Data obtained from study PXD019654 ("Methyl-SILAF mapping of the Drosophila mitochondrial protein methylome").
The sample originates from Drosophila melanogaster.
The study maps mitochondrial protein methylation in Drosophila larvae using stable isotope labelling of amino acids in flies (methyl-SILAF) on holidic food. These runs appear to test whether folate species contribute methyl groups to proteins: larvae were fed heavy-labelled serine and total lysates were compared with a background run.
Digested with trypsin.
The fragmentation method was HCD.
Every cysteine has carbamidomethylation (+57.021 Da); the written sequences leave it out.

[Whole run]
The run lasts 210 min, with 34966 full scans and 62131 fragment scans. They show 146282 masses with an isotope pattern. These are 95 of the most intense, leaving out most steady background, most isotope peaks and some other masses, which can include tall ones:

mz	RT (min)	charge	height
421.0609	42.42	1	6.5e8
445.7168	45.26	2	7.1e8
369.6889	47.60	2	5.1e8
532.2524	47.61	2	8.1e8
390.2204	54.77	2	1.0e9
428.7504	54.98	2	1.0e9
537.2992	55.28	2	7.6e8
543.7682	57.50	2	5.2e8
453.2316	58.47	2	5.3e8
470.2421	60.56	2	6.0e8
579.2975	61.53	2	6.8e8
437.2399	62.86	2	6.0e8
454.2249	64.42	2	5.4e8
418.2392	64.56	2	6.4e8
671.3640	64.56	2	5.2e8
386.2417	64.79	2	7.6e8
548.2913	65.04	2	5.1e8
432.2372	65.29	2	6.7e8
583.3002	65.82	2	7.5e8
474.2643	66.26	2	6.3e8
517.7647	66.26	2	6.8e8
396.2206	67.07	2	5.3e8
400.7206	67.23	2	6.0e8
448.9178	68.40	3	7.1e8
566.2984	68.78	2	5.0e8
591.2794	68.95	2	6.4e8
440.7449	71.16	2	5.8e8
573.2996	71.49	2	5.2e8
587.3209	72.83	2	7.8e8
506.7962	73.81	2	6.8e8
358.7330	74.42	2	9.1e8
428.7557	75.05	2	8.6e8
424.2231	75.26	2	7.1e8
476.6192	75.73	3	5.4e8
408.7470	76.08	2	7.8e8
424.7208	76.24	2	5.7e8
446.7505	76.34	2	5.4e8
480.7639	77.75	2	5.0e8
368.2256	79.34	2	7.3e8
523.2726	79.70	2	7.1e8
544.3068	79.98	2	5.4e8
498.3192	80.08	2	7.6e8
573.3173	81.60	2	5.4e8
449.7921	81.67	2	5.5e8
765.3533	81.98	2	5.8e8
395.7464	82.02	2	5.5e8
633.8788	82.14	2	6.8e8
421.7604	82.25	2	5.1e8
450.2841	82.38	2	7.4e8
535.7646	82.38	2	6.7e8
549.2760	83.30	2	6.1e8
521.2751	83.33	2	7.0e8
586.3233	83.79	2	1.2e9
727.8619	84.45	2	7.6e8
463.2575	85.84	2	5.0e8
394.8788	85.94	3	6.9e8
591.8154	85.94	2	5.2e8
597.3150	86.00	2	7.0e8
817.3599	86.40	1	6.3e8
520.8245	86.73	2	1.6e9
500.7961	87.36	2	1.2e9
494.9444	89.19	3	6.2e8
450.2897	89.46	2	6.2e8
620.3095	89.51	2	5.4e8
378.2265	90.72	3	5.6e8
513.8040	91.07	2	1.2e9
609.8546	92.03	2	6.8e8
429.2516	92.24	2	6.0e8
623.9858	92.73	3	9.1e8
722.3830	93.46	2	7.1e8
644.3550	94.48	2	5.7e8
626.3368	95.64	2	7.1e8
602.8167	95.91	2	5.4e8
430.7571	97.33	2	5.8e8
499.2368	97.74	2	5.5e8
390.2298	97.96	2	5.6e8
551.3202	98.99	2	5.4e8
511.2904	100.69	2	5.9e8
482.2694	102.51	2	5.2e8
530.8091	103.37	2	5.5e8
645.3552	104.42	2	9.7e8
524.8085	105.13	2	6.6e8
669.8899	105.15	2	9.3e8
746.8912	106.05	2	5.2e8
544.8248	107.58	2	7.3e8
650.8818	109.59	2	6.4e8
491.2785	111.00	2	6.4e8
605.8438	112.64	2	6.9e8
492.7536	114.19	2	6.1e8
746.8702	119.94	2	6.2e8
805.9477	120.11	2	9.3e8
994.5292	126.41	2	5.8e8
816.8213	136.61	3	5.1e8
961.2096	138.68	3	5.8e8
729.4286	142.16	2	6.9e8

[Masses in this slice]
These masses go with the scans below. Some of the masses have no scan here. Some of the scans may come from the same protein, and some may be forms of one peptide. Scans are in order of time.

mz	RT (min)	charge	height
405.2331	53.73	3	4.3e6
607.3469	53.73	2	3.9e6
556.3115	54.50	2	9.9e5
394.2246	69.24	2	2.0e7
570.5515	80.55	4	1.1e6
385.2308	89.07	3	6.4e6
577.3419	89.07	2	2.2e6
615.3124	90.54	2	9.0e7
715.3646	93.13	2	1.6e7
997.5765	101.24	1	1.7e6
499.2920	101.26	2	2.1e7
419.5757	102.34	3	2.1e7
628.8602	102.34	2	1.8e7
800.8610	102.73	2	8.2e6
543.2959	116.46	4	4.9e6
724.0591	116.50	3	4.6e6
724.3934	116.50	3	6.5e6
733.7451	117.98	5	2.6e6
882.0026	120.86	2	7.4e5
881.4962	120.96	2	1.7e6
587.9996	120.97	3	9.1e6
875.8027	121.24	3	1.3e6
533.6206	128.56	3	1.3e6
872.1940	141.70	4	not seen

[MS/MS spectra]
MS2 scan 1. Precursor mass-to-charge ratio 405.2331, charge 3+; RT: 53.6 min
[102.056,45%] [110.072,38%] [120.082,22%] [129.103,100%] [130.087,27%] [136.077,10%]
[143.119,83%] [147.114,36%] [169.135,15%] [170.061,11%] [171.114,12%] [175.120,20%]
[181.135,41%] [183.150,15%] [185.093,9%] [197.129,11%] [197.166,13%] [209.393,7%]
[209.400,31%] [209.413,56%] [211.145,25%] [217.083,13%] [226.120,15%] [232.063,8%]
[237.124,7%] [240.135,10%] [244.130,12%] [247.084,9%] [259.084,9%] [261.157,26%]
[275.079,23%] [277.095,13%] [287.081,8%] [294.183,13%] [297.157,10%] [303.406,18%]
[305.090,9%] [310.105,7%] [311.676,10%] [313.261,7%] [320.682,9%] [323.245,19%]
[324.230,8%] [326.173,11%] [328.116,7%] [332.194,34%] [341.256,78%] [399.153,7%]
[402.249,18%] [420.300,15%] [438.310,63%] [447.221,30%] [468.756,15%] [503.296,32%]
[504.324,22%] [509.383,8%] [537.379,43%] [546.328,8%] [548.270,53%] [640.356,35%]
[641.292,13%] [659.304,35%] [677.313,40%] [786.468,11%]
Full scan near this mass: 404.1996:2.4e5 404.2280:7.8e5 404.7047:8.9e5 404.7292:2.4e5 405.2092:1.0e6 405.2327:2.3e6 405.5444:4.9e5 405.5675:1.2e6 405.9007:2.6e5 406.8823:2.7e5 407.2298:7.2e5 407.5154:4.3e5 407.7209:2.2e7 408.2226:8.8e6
Proposed sequence: KVIPVETDANK
How sure: 0.99
Protein: Large ribosomal subunit protein mL54 (mRpL54, Q8T9B2)
Fragment ions:
- 102.06: imm E
- 129.10: y1-18
- 130.09: y1-17
- 147.11: y1
- 211.15: b2-17
- 244.13: y2-17
- 261.16: y2
- 313.26: a3
- 323.25: b3-18
- 324.23: b3-17
- 326.17: int PVE
- 332.19: y3
- 341.26: b3
- 420.30: b4-18
- 438.31: b4
- 447.22: y4
- 468.76: b9-17^2+
- 509.38: a5
- 537.38: b5
- 548.27: y5
- 659.30: y6-18
- 677.31: y6

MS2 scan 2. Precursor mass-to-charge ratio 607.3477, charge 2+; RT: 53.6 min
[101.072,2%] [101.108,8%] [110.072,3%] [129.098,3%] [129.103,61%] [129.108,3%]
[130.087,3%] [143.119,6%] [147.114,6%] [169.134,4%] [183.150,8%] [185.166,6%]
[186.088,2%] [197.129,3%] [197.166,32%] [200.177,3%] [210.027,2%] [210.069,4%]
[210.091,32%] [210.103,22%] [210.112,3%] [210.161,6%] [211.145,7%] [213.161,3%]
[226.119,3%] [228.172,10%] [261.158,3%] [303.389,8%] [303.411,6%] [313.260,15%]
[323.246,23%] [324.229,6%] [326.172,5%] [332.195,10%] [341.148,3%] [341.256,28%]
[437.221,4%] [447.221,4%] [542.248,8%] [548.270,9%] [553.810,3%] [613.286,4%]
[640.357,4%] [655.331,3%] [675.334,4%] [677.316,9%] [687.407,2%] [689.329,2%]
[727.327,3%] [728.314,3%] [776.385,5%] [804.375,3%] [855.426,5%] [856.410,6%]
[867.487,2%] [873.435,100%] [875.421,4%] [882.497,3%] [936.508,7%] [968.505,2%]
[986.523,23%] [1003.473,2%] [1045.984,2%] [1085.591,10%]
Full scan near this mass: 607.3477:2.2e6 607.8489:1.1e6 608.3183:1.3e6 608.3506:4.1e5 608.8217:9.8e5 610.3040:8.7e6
Same neutral mass as scan 1, in a different charge state and at about the same time. The peaks in common include that scan's b3, y1, y2, y3, y4, y5 and y6.
Proposed sequence: KVIPVETDANK
How sure: 0.99
Protein: Large ribosomal subunit protein mL54 (mRpL54, Q8T9B2)
Fragment ions:
- 101.11: a1
- 129.10: y1-18
- 130.09: y1-17
- 147.11: y1
- 169.13: int PV-28
- 185.17: int VI-28
- 186.09: int AN
- 197.13: int PV
- 200.18: a2
- 210.16: b2-18
- 211.15: b2-17
- 213.16: int VI
- 228.17: b2
- 261.16: y2
- 313.26: a3
- 323.25: b3-18
- 324.23: b3-17
- 326.17: int PVE
- 332.20: y3
- 341.26: b3
- 437.22: y8^2+
- 447.22: y4
- 542.25: int PVETD
- 548.27: y5
- 613.29: int PVETDA
- 677.32: y6
- 776.39: y7
- 855.43: y8-18
- 856.41: y8-17
- 873.44: y8
- 882.50: b8
- 936.51: b9-17
- 968.51: y9-18
- 986.52: y9
- 1085.59: y10

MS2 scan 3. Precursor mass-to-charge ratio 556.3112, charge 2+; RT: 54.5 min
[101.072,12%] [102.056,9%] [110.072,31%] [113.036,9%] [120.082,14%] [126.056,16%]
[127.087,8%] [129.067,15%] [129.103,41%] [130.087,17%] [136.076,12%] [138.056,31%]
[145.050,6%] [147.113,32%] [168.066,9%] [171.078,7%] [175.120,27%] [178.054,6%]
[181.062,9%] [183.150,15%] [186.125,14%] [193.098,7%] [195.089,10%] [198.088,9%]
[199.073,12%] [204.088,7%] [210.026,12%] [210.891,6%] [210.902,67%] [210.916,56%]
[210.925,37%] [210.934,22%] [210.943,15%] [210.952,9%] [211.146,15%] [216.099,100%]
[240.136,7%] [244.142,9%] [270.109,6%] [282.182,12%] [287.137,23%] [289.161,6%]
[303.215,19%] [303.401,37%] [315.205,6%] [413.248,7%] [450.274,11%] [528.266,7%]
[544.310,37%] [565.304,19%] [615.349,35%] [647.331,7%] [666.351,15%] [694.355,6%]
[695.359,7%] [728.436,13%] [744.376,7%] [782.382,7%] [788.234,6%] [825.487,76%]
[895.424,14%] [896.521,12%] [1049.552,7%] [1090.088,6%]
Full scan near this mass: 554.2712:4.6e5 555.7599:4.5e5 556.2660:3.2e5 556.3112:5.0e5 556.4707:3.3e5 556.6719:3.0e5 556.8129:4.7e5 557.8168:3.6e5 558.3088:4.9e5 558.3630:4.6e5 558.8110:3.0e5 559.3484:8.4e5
Proposed sequence: TNAPLAPAGATK
How sure: 0.99
Protein: Protein bangles and beads (bnb, P29746)
Fragment ions:
- 129.10: y1-18
- 130.09: y1-17
- 147.11: y1
- 198.09: b2-18
- 199.07: b2-17
- 216.10: b2
- 240.14: int APA
- 270.11: b3-17
- 282.18: int APL
- 287.14: b3
- 413.25: y9^2+
- 450.27: int PLAPA
- 544.31: y6
- 615.35: y7
- 728.44: y8
- 825.49: y9
- 896.52: y10

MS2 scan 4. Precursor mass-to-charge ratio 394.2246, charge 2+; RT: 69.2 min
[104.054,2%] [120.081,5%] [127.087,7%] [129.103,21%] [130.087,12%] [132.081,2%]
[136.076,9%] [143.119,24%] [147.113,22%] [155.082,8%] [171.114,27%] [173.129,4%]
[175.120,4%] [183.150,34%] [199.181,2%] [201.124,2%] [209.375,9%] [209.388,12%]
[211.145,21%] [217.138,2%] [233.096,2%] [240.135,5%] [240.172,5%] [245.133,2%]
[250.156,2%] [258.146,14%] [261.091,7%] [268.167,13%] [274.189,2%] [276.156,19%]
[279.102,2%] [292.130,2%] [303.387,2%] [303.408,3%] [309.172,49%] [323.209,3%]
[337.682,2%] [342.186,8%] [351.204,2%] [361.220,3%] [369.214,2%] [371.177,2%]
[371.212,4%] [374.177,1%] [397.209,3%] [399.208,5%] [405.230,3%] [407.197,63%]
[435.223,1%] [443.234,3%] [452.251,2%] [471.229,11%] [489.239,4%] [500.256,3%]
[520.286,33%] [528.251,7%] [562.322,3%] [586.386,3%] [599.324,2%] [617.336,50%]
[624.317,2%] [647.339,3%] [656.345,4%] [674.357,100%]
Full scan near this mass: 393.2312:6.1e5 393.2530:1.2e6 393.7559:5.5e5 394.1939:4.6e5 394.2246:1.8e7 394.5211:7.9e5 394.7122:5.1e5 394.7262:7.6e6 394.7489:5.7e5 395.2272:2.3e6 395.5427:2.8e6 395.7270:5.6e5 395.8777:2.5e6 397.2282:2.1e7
Proposed sequence: LGPIMEK
How sure: 0.99
Protein: Large ribosomal subunit protein mL54 (mRpL54, Q8T9B2)
Fragment ions:
- 104.05: imm M
- 127.09: int GP-28
- 129.10: y1-18
- 130.09: y1-17
- 143.12: a2
- 147.11: y1
- 155.08: int GP
- 171.11: b2
- 183.15: int PI-28
- 211.15: int PI
- 217.14: int IM-28
- 233.10: int ME-28
- 240.17: a3
- 245.13: int IM
- 250.16: b3-18
- 258.15: y2-18
- 261.09: int ME
- 268.17: b3
- 276.16: y2
- 309.17: y5^2+
- 337.68: y6^2+
- 342.19: int PIM
- 374.18: int IME
- 399.21: int GPIM
- 407.20: y3
- 471.23: int PIME
- 520.29: y4
- 599.32: y5-18
- 617.34: y5
- 656.35: y6-18
- 674.36: y6

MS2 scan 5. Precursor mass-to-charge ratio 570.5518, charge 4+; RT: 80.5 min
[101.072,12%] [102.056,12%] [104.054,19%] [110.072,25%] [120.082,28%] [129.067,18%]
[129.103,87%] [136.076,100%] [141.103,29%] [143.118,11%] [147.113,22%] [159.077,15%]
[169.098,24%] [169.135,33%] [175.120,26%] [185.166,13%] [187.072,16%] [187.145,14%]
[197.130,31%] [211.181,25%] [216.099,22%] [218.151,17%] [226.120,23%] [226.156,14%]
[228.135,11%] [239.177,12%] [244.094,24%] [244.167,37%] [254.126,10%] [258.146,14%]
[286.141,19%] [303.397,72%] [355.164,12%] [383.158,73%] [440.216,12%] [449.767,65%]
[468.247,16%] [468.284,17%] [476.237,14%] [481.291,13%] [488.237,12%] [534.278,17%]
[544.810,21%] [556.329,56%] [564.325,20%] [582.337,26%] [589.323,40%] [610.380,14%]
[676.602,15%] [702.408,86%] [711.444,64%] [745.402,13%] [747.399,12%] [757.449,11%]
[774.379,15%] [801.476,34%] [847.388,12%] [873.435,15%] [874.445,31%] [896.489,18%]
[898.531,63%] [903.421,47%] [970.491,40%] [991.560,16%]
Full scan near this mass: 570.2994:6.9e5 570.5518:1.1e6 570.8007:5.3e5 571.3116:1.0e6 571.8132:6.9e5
Proposed sequence: NRPLTYEMANPPHFIGHRK via the M+1 peak
How sure: 0.98
Protein: Small ribosomal subunit protein uS3m (mRpS24, Q9VCC3)
Fragment ions:
- 102.06: imm E
- 104.05: imm M
- 110.07: imm H
- 120.08: imm F
- 129.10: y1-18
- 136.08: imm Y
- 147.11: y1
- 254.13: b2-17
- 481.29: b4
- 544.81: y9^2+
- 564.33: b5-18
- 582.34: b5
- 610.38: y5
- 745.40: b6
- 757.45: y6
- 874.45: b7
- 991.56: y8

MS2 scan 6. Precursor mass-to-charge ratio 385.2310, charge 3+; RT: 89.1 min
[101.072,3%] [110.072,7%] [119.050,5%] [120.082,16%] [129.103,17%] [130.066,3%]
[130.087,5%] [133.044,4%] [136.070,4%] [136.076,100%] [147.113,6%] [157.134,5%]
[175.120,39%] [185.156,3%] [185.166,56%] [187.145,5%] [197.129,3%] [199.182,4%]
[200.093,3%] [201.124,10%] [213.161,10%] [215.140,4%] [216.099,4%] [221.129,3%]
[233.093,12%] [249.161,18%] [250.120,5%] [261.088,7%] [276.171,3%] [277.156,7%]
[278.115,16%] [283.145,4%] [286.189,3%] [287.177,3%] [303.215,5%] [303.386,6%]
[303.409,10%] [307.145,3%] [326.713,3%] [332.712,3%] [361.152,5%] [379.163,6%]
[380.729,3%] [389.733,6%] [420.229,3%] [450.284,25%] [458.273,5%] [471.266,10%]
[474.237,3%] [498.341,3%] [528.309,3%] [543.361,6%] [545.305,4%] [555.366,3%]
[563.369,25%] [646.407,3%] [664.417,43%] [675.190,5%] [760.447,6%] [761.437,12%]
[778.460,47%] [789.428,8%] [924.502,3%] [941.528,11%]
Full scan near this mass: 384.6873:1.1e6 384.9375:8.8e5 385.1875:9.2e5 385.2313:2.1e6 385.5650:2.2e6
Proposed sequence: VIYNTLFKR
How sure: 0.99
Protein: Cytochrome b-c1 complex subunit 9 (ox, Q9XY35)
Fragment ions:
- 120.08: imm F
- 136.08: imm Y
- 175.12: y1
- 185.17: a2
- 187.15: int TL-28
- 197.13: int TL-18
- 213.16: b2
- 215.14: int TL
- 216.10: int NT
- 249.16: int IY-28
- 250.12: int YN-28
- 276.17: int FK
- 277.16: int IY
- 278.12: int YN
- 286.19: y2-17
- 303.22: y2
- 332.71: y5^2+
- 361.15: int YNT-18
- 379.16: int YNT
- 380.73: y6-18^2+
- 389.73: y6^2+
- 450.28: y3
- 471.27: y7^2+
- 563.37: y4
- 646.41: y5-18
- 664.42: y5
- 760.45: y6-18
- 761.44: y6-17
- 778.46: y6
- 924.50: y7-17
- 941.53: y7

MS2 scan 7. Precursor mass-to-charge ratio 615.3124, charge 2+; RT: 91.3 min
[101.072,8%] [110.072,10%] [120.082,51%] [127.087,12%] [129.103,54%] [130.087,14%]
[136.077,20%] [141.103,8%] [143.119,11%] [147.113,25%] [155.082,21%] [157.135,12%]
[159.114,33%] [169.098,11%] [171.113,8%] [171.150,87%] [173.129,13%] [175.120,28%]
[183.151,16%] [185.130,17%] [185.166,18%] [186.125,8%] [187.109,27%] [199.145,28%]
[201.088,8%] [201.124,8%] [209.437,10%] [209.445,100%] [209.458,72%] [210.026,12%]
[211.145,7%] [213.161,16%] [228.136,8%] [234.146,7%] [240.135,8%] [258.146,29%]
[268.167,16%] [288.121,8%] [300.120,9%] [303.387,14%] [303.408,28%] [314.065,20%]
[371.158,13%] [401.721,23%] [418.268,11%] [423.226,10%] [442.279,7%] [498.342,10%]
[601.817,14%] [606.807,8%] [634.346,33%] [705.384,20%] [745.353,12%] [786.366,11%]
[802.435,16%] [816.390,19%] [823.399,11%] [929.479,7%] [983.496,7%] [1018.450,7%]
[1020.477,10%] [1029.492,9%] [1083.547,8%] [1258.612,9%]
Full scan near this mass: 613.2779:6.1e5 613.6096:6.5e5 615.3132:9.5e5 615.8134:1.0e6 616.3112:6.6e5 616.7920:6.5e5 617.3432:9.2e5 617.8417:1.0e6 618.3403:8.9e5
Proposed sequence: none found

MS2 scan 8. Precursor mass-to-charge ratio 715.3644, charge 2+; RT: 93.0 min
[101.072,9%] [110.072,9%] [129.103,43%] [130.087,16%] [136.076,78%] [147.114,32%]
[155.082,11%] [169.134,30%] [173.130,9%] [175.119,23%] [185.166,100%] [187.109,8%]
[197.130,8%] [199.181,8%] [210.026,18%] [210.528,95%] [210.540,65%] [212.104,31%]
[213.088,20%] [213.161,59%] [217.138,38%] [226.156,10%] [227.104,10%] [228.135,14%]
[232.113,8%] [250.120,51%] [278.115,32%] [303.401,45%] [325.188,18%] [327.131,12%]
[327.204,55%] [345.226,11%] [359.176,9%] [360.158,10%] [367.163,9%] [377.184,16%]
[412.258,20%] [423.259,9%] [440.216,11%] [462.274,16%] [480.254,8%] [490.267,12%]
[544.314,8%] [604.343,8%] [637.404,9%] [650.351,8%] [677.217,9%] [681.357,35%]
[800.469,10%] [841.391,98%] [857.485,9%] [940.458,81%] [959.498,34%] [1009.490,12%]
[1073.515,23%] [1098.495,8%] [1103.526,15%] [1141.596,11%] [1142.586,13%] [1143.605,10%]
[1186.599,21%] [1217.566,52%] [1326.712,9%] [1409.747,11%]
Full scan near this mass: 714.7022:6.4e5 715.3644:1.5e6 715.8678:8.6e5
Proposed sequence: LVNYVCGSNYLK
How sure: 0.99
Protein: Large ribosomal subunit protein mL54 (mRpL54, Q8T9B2)
Fragment ions:
- 129.10: y1-18
- 130.09: y1-17
- 136.08: imm Y
- 147.11: y1
- 185.17: a2
- 213.16: b2
- 250.12: int NY-28
- 278.12: int NY
- 327.20: b3
- 377.18: int VNY
- 423.26: y3
- 462.27: a4
- 490.27: b4
- 681.36: y6
- 841.39: y7
- 940.46: y8
- 1103.53: y9
- 1217.57: y10

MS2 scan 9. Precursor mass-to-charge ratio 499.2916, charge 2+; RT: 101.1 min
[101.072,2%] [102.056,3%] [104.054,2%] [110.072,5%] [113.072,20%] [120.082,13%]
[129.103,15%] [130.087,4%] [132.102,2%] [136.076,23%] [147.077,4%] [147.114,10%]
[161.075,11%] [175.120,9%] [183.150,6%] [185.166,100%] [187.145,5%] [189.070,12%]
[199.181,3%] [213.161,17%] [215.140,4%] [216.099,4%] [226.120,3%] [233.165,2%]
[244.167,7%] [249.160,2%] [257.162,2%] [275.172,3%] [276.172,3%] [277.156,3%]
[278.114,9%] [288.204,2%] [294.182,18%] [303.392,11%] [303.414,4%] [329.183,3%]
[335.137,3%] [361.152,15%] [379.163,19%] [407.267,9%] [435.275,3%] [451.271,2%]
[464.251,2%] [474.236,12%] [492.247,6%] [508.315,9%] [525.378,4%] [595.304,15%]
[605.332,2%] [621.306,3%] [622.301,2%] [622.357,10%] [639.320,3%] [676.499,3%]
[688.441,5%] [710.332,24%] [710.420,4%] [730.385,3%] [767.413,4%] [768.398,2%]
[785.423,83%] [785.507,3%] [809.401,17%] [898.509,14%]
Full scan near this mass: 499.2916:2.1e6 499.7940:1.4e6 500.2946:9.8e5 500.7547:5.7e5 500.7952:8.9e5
Compared with scan 6, the neutral mass is about 156.10 Da lighter. The peaks in common include that scan's b2. Shifted by that mass: scan 6's y2 to 147.11 (y1 here), y3 to 294.18 (y2 here), y4 to 407.27 (y3 here), y5 to 508.32 (y4 here), y6 to 622.36 (y5 here).
Proposed sequence: VIYNTLFK
How sure: 0.99
Protein: Cytochrome b-c1 complex subunit 9 (ox, Q9XY35)
Fragment ions:
- 120.08: imm F
- 129.10: y1-18
- 130.09: y1-17
- 136.08: imm Y
- 147.11: y1
- 185.17: a2
- 187.15: int TL-28
- 213.16: b2
- 215.14: int TL
- 216.10: int NT
- 276.17: y2-18
- 277.16: y2-17
- 278.11: int YN
- 294.18: y2
- 329.18: int NTL
- 361.15: int YNT-18
- 379.16: int YNT
- 407.27: y3
- 492.25: int IYNT
- 508.32: y4
- 605.33: y5-17
- 622.36: y5
- 767.41: y6-18
- 768.40: y6-17
- 785.42: y6
- 898.51: y7

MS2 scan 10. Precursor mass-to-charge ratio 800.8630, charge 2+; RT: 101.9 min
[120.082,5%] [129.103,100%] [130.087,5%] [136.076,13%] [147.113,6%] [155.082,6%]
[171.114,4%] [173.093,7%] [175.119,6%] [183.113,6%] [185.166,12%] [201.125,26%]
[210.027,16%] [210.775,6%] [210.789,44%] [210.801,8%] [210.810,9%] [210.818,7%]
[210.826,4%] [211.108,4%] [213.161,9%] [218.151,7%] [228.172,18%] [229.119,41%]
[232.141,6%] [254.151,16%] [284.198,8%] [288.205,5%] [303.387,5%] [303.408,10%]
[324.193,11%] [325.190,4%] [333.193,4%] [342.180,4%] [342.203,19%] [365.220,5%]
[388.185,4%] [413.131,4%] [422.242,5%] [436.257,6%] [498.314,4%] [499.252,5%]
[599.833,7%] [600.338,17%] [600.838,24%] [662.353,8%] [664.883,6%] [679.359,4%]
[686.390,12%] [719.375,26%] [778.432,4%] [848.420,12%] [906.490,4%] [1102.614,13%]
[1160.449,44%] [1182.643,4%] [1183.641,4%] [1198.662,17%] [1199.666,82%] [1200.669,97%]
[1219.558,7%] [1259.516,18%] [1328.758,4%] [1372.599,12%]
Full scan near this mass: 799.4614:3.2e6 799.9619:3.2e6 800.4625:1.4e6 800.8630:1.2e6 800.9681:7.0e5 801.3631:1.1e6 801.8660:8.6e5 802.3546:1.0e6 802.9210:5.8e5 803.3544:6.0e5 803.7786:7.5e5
Proposed sequence: unidentified

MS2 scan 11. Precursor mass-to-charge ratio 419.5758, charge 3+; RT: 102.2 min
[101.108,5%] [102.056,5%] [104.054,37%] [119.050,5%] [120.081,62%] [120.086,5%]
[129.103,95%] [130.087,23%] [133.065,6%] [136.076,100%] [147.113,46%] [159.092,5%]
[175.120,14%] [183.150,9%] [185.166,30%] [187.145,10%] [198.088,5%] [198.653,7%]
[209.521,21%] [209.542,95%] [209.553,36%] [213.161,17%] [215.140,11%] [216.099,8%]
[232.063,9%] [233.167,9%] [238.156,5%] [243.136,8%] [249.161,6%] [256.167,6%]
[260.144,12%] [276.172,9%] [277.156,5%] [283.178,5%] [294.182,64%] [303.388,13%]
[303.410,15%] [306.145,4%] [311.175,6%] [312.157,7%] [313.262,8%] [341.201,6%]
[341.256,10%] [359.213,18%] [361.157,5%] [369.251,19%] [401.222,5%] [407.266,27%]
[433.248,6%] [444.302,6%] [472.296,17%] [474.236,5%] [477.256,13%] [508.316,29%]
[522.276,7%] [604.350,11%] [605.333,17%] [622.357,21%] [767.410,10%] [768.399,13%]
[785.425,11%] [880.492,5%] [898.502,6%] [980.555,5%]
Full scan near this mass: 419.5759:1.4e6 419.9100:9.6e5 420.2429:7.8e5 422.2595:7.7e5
Relative to scan 9, the neutral mass is about 259.14 Da heavier. The peaks in common include that scan's y1, y2, y3, y4, y5, y6 and y7. Moved by the same mass: scan 9's b2 to 472.30 (b4 here).
Proposed sequence: MKVIYNTLFK
How sure: 0.99
Protein: Cytochrome b-c1 complex subunit 9 (ox, Q9XY35)
Fragment ions:
- 101.11: imm K
- 104.05: imm M
- 120.08: imm F
- 129.10: y1-18
- 130.09: y1-17
- 136.08: imm Y
- 147.11: y1
- 185.17: int VI-28
- 187.15: int TL-28
- 198.09: int NT-18
- 213.16: int VI
- 215.14: int TL
- 216.10: int NT
- 260.14: b2
- 276.17: y2-18
- 277.16: y2-17
- 294.18: y2
- 341.20: b3-18
- 341.26: int KVI
- 359.21: b3
- 407.27: y3
- 444.30: a4
- 472.30: b4
- 508.32: y4
- 604.35: y5-18
- 605.33: y5-17
- 622.36: y5
- 767.41: y6-18
- 768.40: y6-17
- 785.43: y6
- 880.49: y7-18
- 898.50: y7
- 980.56: y8-17

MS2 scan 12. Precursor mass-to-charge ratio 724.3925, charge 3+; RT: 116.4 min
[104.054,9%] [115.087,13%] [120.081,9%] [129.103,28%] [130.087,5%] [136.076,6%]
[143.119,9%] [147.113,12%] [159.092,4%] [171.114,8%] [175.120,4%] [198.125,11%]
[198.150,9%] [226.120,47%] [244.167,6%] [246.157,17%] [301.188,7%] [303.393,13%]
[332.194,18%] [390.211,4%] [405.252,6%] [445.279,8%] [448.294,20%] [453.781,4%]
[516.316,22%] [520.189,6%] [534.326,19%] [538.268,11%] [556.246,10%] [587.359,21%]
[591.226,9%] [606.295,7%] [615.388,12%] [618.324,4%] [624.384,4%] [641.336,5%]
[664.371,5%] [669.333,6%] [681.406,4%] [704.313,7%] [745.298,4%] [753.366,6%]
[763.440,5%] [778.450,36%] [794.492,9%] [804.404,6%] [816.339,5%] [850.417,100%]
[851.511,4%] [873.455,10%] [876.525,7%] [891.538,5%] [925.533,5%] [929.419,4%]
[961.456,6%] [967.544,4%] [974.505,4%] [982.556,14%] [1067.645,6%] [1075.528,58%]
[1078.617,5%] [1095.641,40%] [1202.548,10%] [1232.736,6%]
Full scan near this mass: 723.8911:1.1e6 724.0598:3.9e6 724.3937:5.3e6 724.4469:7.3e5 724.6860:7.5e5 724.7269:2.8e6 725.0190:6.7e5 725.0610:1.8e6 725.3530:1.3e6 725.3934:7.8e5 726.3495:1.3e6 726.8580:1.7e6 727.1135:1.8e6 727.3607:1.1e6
Proposed sequence: KGPNKVGLMGIPQPFCDAIK via the M+1 peak
How sure: 0.99
Protein: NADH-ubiquinone oxidoreductase chain 1 (mt:ND1, P18929)
Fragment ions:
- 104.05: imm M
- 120.08: imm F
- 129.10: y1-18
- 130.09: y1-17
- 143.12: int GL-28
- 147.11: y1
- 171.11: int GL
- 198.13: int PQ-28
- 226.12: int PQ
- 520.19: int PFCD
- 538.27: y9^2+
- 591.23: int PFCDA
- 606.30: y5
- 624.38: b6
- 681.41: b7
- 704.31: int PFCDAI
- 745.30: int PQPFCD
- 753.37: y6
- 794.49: b8
- 850.42: y7
- 925.53: b9
- 961.46: y8-17
- 982.56: b10
- 1067.65: a11
- 1075.53: y9
- 1078.62: b11-17
- 1095.64: b11

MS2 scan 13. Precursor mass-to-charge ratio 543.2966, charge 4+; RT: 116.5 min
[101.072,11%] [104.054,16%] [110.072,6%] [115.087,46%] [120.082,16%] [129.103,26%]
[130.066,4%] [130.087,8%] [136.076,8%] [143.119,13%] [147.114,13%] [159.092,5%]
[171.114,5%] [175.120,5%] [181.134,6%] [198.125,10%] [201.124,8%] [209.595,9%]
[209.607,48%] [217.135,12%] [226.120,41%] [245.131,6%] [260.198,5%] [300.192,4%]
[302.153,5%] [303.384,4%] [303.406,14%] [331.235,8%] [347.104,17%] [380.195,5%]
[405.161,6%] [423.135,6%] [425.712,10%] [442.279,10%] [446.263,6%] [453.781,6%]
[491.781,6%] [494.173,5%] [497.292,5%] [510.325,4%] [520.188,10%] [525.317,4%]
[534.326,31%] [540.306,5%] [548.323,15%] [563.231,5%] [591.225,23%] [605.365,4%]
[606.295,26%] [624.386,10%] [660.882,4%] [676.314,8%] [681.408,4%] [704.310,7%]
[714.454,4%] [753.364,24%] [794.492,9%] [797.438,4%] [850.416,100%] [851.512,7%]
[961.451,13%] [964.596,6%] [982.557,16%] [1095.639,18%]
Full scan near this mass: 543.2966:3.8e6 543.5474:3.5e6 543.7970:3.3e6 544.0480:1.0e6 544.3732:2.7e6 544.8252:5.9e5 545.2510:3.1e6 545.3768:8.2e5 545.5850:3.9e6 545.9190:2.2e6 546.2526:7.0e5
Proposed sequence: KGPNKVGLMGIPQPFCDAIK
How sure: 0.99
Protein: NADH-ubiquinone oxidoreductase chain 1 (mt:ND1, P18929)
Fragment ions:
- 101.07: imm Q
- 104.05: imm M
- 120.08: imm F
- 129.10: y1-18
- 130.09: y1-17
- 143.12: int GL-28
- 147.11: y1
- 171.11: int GL
- 198.13: int PQ-28
- 226.12: int PQ
- 245.13: int LM
- 260.20: y2
- 302.15: int GLM
- 331.24: y3
- 347.10: int CDA
- 380.20: b4-17
- 405.16: int PFC
- 423.14: int FCD
- 425.71: y7^2+
- 446.26: y4
- 491.78: b10^2+
- 494.17: int FCDA
- 520.19: int PFCD
- 525.32: b5
- 548.32: b11^2+
- 591.23: int PFCDA
- 606.30: y5
- 624.39: b6
- 660.88: b13^2+
- 681.41: b7
- 704.31: int PFCDAI
- 753.36: y6
- 794.49: b8
- 850.42: y7
- 961.45: y8-17
- 982.56: b10
- 1095.64: b11

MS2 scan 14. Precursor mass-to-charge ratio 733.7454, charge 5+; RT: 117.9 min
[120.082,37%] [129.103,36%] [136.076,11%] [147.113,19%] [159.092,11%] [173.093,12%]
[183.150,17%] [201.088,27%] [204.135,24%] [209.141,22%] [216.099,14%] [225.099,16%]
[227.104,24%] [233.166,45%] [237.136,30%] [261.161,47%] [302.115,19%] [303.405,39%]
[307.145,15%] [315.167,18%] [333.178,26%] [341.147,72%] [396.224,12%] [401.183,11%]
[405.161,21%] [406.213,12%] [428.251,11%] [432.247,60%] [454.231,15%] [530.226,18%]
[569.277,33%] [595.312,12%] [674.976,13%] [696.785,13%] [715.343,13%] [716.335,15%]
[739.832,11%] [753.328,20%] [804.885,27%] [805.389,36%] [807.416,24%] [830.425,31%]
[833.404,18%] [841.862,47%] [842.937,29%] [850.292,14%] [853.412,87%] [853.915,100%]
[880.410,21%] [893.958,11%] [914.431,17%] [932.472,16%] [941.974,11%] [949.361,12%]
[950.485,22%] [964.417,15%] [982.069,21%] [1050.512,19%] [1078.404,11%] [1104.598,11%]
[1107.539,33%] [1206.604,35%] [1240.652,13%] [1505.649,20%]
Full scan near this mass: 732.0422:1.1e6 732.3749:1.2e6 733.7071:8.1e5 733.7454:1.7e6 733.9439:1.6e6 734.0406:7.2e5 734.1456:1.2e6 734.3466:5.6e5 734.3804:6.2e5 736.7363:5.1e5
Proposed sequence: unknown

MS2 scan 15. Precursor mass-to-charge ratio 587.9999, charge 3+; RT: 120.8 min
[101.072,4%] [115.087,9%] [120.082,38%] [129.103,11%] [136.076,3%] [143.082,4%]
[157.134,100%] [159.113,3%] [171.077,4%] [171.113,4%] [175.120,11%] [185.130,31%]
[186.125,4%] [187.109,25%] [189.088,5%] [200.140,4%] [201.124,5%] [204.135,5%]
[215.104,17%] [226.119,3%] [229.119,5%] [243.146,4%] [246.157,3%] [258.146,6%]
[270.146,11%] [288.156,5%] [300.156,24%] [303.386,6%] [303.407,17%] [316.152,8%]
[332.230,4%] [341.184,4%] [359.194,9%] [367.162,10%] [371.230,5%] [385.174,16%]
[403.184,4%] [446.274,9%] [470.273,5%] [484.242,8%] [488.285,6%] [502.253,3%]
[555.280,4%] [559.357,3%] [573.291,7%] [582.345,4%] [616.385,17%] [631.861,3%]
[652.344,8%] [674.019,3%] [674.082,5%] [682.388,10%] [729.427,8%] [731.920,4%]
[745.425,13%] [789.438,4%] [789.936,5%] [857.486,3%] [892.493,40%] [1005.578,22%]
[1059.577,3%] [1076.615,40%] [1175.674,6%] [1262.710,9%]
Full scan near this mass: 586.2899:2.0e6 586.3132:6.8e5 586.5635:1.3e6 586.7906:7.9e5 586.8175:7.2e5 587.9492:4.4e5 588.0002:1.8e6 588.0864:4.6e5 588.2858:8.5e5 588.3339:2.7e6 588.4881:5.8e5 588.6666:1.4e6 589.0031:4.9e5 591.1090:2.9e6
Proposed sequence: ALDVTSVAIFEGINKGK
How sure: 0.99
Protein: Cytochrome b-c1 complex subunit 9 (ox, Q9XY35)
Fragment ions:
- 120.08: imm F
- 129.10: y1-18
- 157.13: a2
- 171.08: int TS-18
- 171.11: int VA
- 185.13: b2
- 186.13: y2-18
- 187.11: y2-17
- 189.09: int TS
- 201.12: int VT
- 204.14: y2
- 215.10: int DV
- 229.12: int LD
- 243.15: int NK
- 258.15: int SVA
- 270.15: int VTS-18
- 288.16: int VTS
- 300.16: b3
- 316.15: int DVT
- 332.23: y3
- 359.19: int TSVA
- 371.23: int SVAI
- 403.18: int DVTS
- 446.27: y4
- 488.29: y14^3+
- 559.36: y5
- 616.39: y6
- 631.86: y12^2+
- 682.39: y13^2+
- 731.92: y14^2+
- 745.43: y7
- 789.44: y15^2+
- 789.94: y15^2+ isotope
- 892.49: y8
- 1005.58: y9
- 1076.62: y10
- 1175.67: y11
- 1262.71: y12

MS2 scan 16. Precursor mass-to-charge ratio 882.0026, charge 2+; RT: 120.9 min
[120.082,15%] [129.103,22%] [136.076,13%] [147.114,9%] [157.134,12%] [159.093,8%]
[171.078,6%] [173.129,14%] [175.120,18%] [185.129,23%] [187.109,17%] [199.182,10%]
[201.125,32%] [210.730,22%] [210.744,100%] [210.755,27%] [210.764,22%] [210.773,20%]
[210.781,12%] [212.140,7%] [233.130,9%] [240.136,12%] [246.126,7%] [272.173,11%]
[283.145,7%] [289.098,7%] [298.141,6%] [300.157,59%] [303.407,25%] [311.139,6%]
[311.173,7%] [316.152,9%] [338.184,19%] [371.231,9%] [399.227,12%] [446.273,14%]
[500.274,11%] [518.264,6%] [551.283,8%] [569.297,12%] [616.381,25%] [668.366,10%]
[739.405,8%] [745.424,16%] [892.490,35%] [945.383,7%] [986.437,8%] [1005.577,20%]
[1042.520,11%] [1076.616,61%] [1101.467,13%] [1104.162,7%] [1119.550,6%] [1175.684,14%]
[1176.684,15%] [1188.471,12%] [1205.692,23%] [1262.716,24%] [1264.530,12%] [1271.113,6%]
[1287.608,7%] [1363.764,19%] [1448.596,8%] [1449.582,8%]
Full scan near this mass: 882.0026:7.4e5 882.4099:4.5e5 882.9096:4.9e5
Proposed sequence: ALDVTSVAIFEGINKGK via the M+1 peak
How sure: 0.90
Protein: Cytochrome b-c1 complex subunit 9 (ox, Q9XY35)
Fragment ions:
- 120.08: imm F
- 129.10: y1-18
- 147.11: y1
- 157.13: a2
- 185.13: b2
- 187.11: y2-17
- 298.14: int DVT-18
- 300.16: b3
- 316.15: int DVT
- 371.23: a4
- 399.23: b4
- 446.27: y4
- 500.27: b5
- 569.30: b6-18
- 616.38: y6
- 668.37: b7-18
- 739.41: b8-18
- 745.42: y7
- 892.49: y8
- 1005.58: y9
- 1076.62: y10
- 1175.68: y11
- 1176.68: y11 isotope
- 1262.72: y12
- 1363.76: y13

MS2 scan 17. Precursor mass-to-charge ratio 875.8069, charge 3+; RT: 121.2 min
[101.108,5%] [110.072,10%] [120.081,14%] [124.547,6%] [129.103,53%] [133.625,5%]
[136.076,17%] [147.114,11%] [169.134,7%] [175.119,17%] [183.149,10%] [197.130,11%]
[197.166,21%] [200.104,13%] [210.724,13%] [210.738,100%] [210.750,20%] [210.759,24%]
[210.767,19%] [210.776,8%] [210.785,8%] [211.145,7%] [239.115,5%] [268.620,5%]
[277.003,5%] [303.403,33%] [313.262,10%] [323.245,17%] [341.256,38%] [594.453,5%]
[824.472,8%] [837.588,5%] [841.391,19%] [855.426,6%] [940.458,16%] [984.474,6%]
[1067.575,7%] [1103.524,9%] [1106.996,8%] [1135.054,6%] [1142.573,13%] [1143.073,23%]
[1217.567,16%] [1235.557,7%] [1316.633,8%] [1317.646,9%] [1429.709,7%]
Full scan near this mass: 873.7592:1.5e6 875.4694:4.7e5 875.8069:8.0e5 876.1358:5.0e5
Proposed sequence: KVIPVETDANKLVNYVCGSNYLK via the M+1 peak
How sure: 0.90
Protein: Large ribosomal subunit protein mL54 (mRpL54, Q8T9B2)
Fragment ions:
- 101.11: a1
- 129.10: y1-18
- 136.08: imm Y
- 147.11: y1
- 211.15: b2-17
- 313.26: a3
- 323.25: b3-18
- 341.26: b3
- 841.39: y7
- 940.46: y8
- 1067.58: b10
- 1103.52: y9
- 1142.57: y20^2+
- 1143.07: y20^2+ isotope
- 1217.57: y10
- 1316.63: y11
- 1317.65: y11 isotope
- 1429.71: y12

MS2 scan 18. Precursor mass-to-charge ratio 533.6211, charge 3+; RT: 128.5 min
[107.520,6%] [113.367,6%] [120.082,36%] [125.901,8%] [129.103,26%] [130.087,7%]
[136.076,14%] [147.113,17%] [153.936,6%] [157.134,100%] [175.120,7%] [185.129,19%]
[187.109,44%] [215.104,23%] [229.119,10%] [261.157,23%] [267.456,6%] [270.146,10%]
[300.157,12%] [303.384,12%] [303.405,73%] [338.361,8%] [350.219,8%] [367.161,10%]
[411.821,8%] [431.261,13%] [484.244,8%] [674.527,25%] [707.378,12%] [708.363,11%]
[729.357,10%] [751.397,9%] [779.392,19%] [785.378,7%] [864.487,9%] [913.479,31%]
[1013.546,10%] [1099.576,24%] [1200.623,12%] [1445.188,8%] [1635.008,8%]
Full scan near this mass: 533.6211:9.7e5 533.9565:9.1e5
Relative to scan 15, the neutral mass is about 163.14 Da lighter. The peaks in common include scan 15's b2 and b3. Shifted by that mass: that scan's y8 to 729.36 (y6 here), y10 to 913.48 (y8 here), y12 to 1099.58 (y10 here).
Proposed sequence: ALDVTSVAIFEGINK with a sodium ion in place of a proton (+21.982 Da) (unlocalised)
How sure: 0.90
Protein: Cytochrome b-c1 complex subunit 9 (ox, Q9XY35)
Fragment ions:
- 120.08: imm F
- 129.10: y1-18
- 130.09: y1-17
- 147.11: y1
- 157.13: a2
- 185.13: b2
- 187.11: int SV
- 215.10: int DV
- 229.12: int LD
- 261.16: y2
- 300.16: b3
- 431.26: y4
- 729.36: y6
- 913.48: y8
- 1099.58: y10
- 1200.62: y11

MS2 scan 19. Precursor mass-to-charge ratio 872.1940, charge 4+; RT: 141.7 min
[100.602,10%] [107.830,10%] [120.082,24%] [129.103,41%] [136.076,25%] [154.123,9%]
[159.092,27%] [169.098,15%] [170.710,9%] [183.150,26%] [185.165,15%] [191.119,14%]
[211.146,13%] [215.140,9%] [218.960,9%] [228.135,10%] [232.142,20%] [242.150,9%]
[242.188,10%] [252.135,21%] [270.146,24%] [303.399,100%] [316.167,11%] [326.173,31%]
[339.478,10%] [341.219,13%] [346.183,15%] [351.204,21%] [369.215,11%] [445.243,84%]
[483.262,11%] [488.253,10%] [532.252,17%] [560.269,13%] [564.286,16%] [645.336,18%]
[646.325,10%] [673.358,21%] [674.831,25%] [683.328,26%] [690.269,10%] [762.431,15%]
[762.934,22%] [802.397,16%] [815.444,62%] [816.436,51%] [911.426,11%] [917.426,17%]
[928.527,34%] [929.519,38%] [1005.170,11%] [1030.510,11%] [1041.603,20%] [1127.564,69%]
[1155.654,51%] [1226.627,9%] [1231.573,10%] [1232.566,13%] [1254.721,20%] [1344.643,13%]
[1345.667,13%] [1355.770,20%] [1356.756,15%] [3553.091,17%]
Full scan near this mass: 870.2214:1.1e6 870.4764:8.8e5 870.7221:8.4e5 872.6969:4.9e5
Proposed sequence: IKPDSEYPDWLWTLNTEGIVPLDELDPNSK via the M+1 peak
How sure: 0.85
Protein: Large ribosomal subunit protein mL54 (mRpL54, Q8T9B2)
Fragment ions:
- 129.10: y1-18
- 136.08: imm Y
- 159.09: imm W
- 242.19: b2
- 326.17: int PLD
- 445.24: y4
- 560.27: y5
- 564.29: y10^2+
- 673.36: y6
- 683.33: int PLDELD
- 802.40: y7
- 917.43: y8
- 1030.51: y9
- 1127.56: y10
- 1226.63: y11
- 1231.57: b10
- 1232.57: b10 isotope
- 1344.64: b11

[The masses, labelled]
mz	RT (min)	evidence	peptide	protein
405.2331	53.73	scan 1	KVIPVETDANK	mRpL54
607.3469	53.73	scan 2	KVIPVETDANK	mRpL54
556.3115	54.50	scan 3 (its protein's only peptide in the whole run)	TNAPLAPAGATK	bnb (rests on one peptide)
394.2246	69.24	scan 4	LGPIMEK	mRpL54
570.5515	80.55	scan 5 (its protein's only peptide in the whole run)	NRPLTYEMANPPHFIGHRK via the M+1 peak	mRpS24 (rests on one peptide)
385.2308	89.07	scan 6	VIYNTLFKR	ox
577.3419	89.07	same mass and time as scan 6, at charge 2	VIYNTLFKR	ox
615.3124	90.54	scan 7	no label	-
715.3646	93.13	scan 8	LVNYVCGSNYLK	mRpL54
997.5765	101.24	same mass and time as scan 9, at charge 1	VIYNTLFK	ox
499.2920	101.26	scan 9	VIYNTLFK	ox
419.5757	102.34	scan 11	MKVIYNTLFK	ox
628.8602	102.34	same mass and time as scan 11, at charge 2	MKVIYNTLFK	ox
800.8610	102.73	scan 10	no label	-
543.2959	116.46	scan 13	KGPNKVGLMGIPQPFCDAIK	mt:ND1
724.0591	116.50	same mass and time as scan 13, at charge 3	KGPNKVGLMGIPQPFCDAIK	mt:ND1
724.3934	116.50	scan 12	KGPNKVGLMGIPQPFCDAIK via the M+1 peak	mt:ND1
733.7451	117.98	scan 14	no label	-
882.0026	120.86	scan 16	ALDVTSVAIFEGINKGK via the M+1 peak	ox
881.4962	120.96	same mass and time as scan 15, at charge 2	ALDVTSVAIFEGINKGK	ox
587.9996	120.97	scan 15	ALDVTSVAIFEGINKGK	ox
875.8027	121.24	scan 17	KVIPVETDANKLVNYVCGSNYLK via the M+1 peak	mRpL54
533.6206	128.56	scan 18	ALDVTSVAIFEGINK and a sodium ion in place of a proton (+21.982 Da), position not fixed by the fragments	ox
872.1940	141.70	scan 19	IKPDSEYPDWLWTLNTEGIVPLDELDPNSK via the M+1 peak	mRpL54

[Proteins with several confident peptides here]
- Scans 1, 2, 4, 8, 17 and 19: 5 peptides of Large ribosomal subunit protein mL54 (mRpL54, Q8T9B2). These scans cover residues 44-73 and 80-109 of its 132 residues.
- Scans 6, 9, 11, 15, 16 and 18: 5 peptides of Cytochrome b-c1 complex subunit 9 (ox, Q9XY35). These scans cover residues 1-11 and 29-45 of its 55 residues.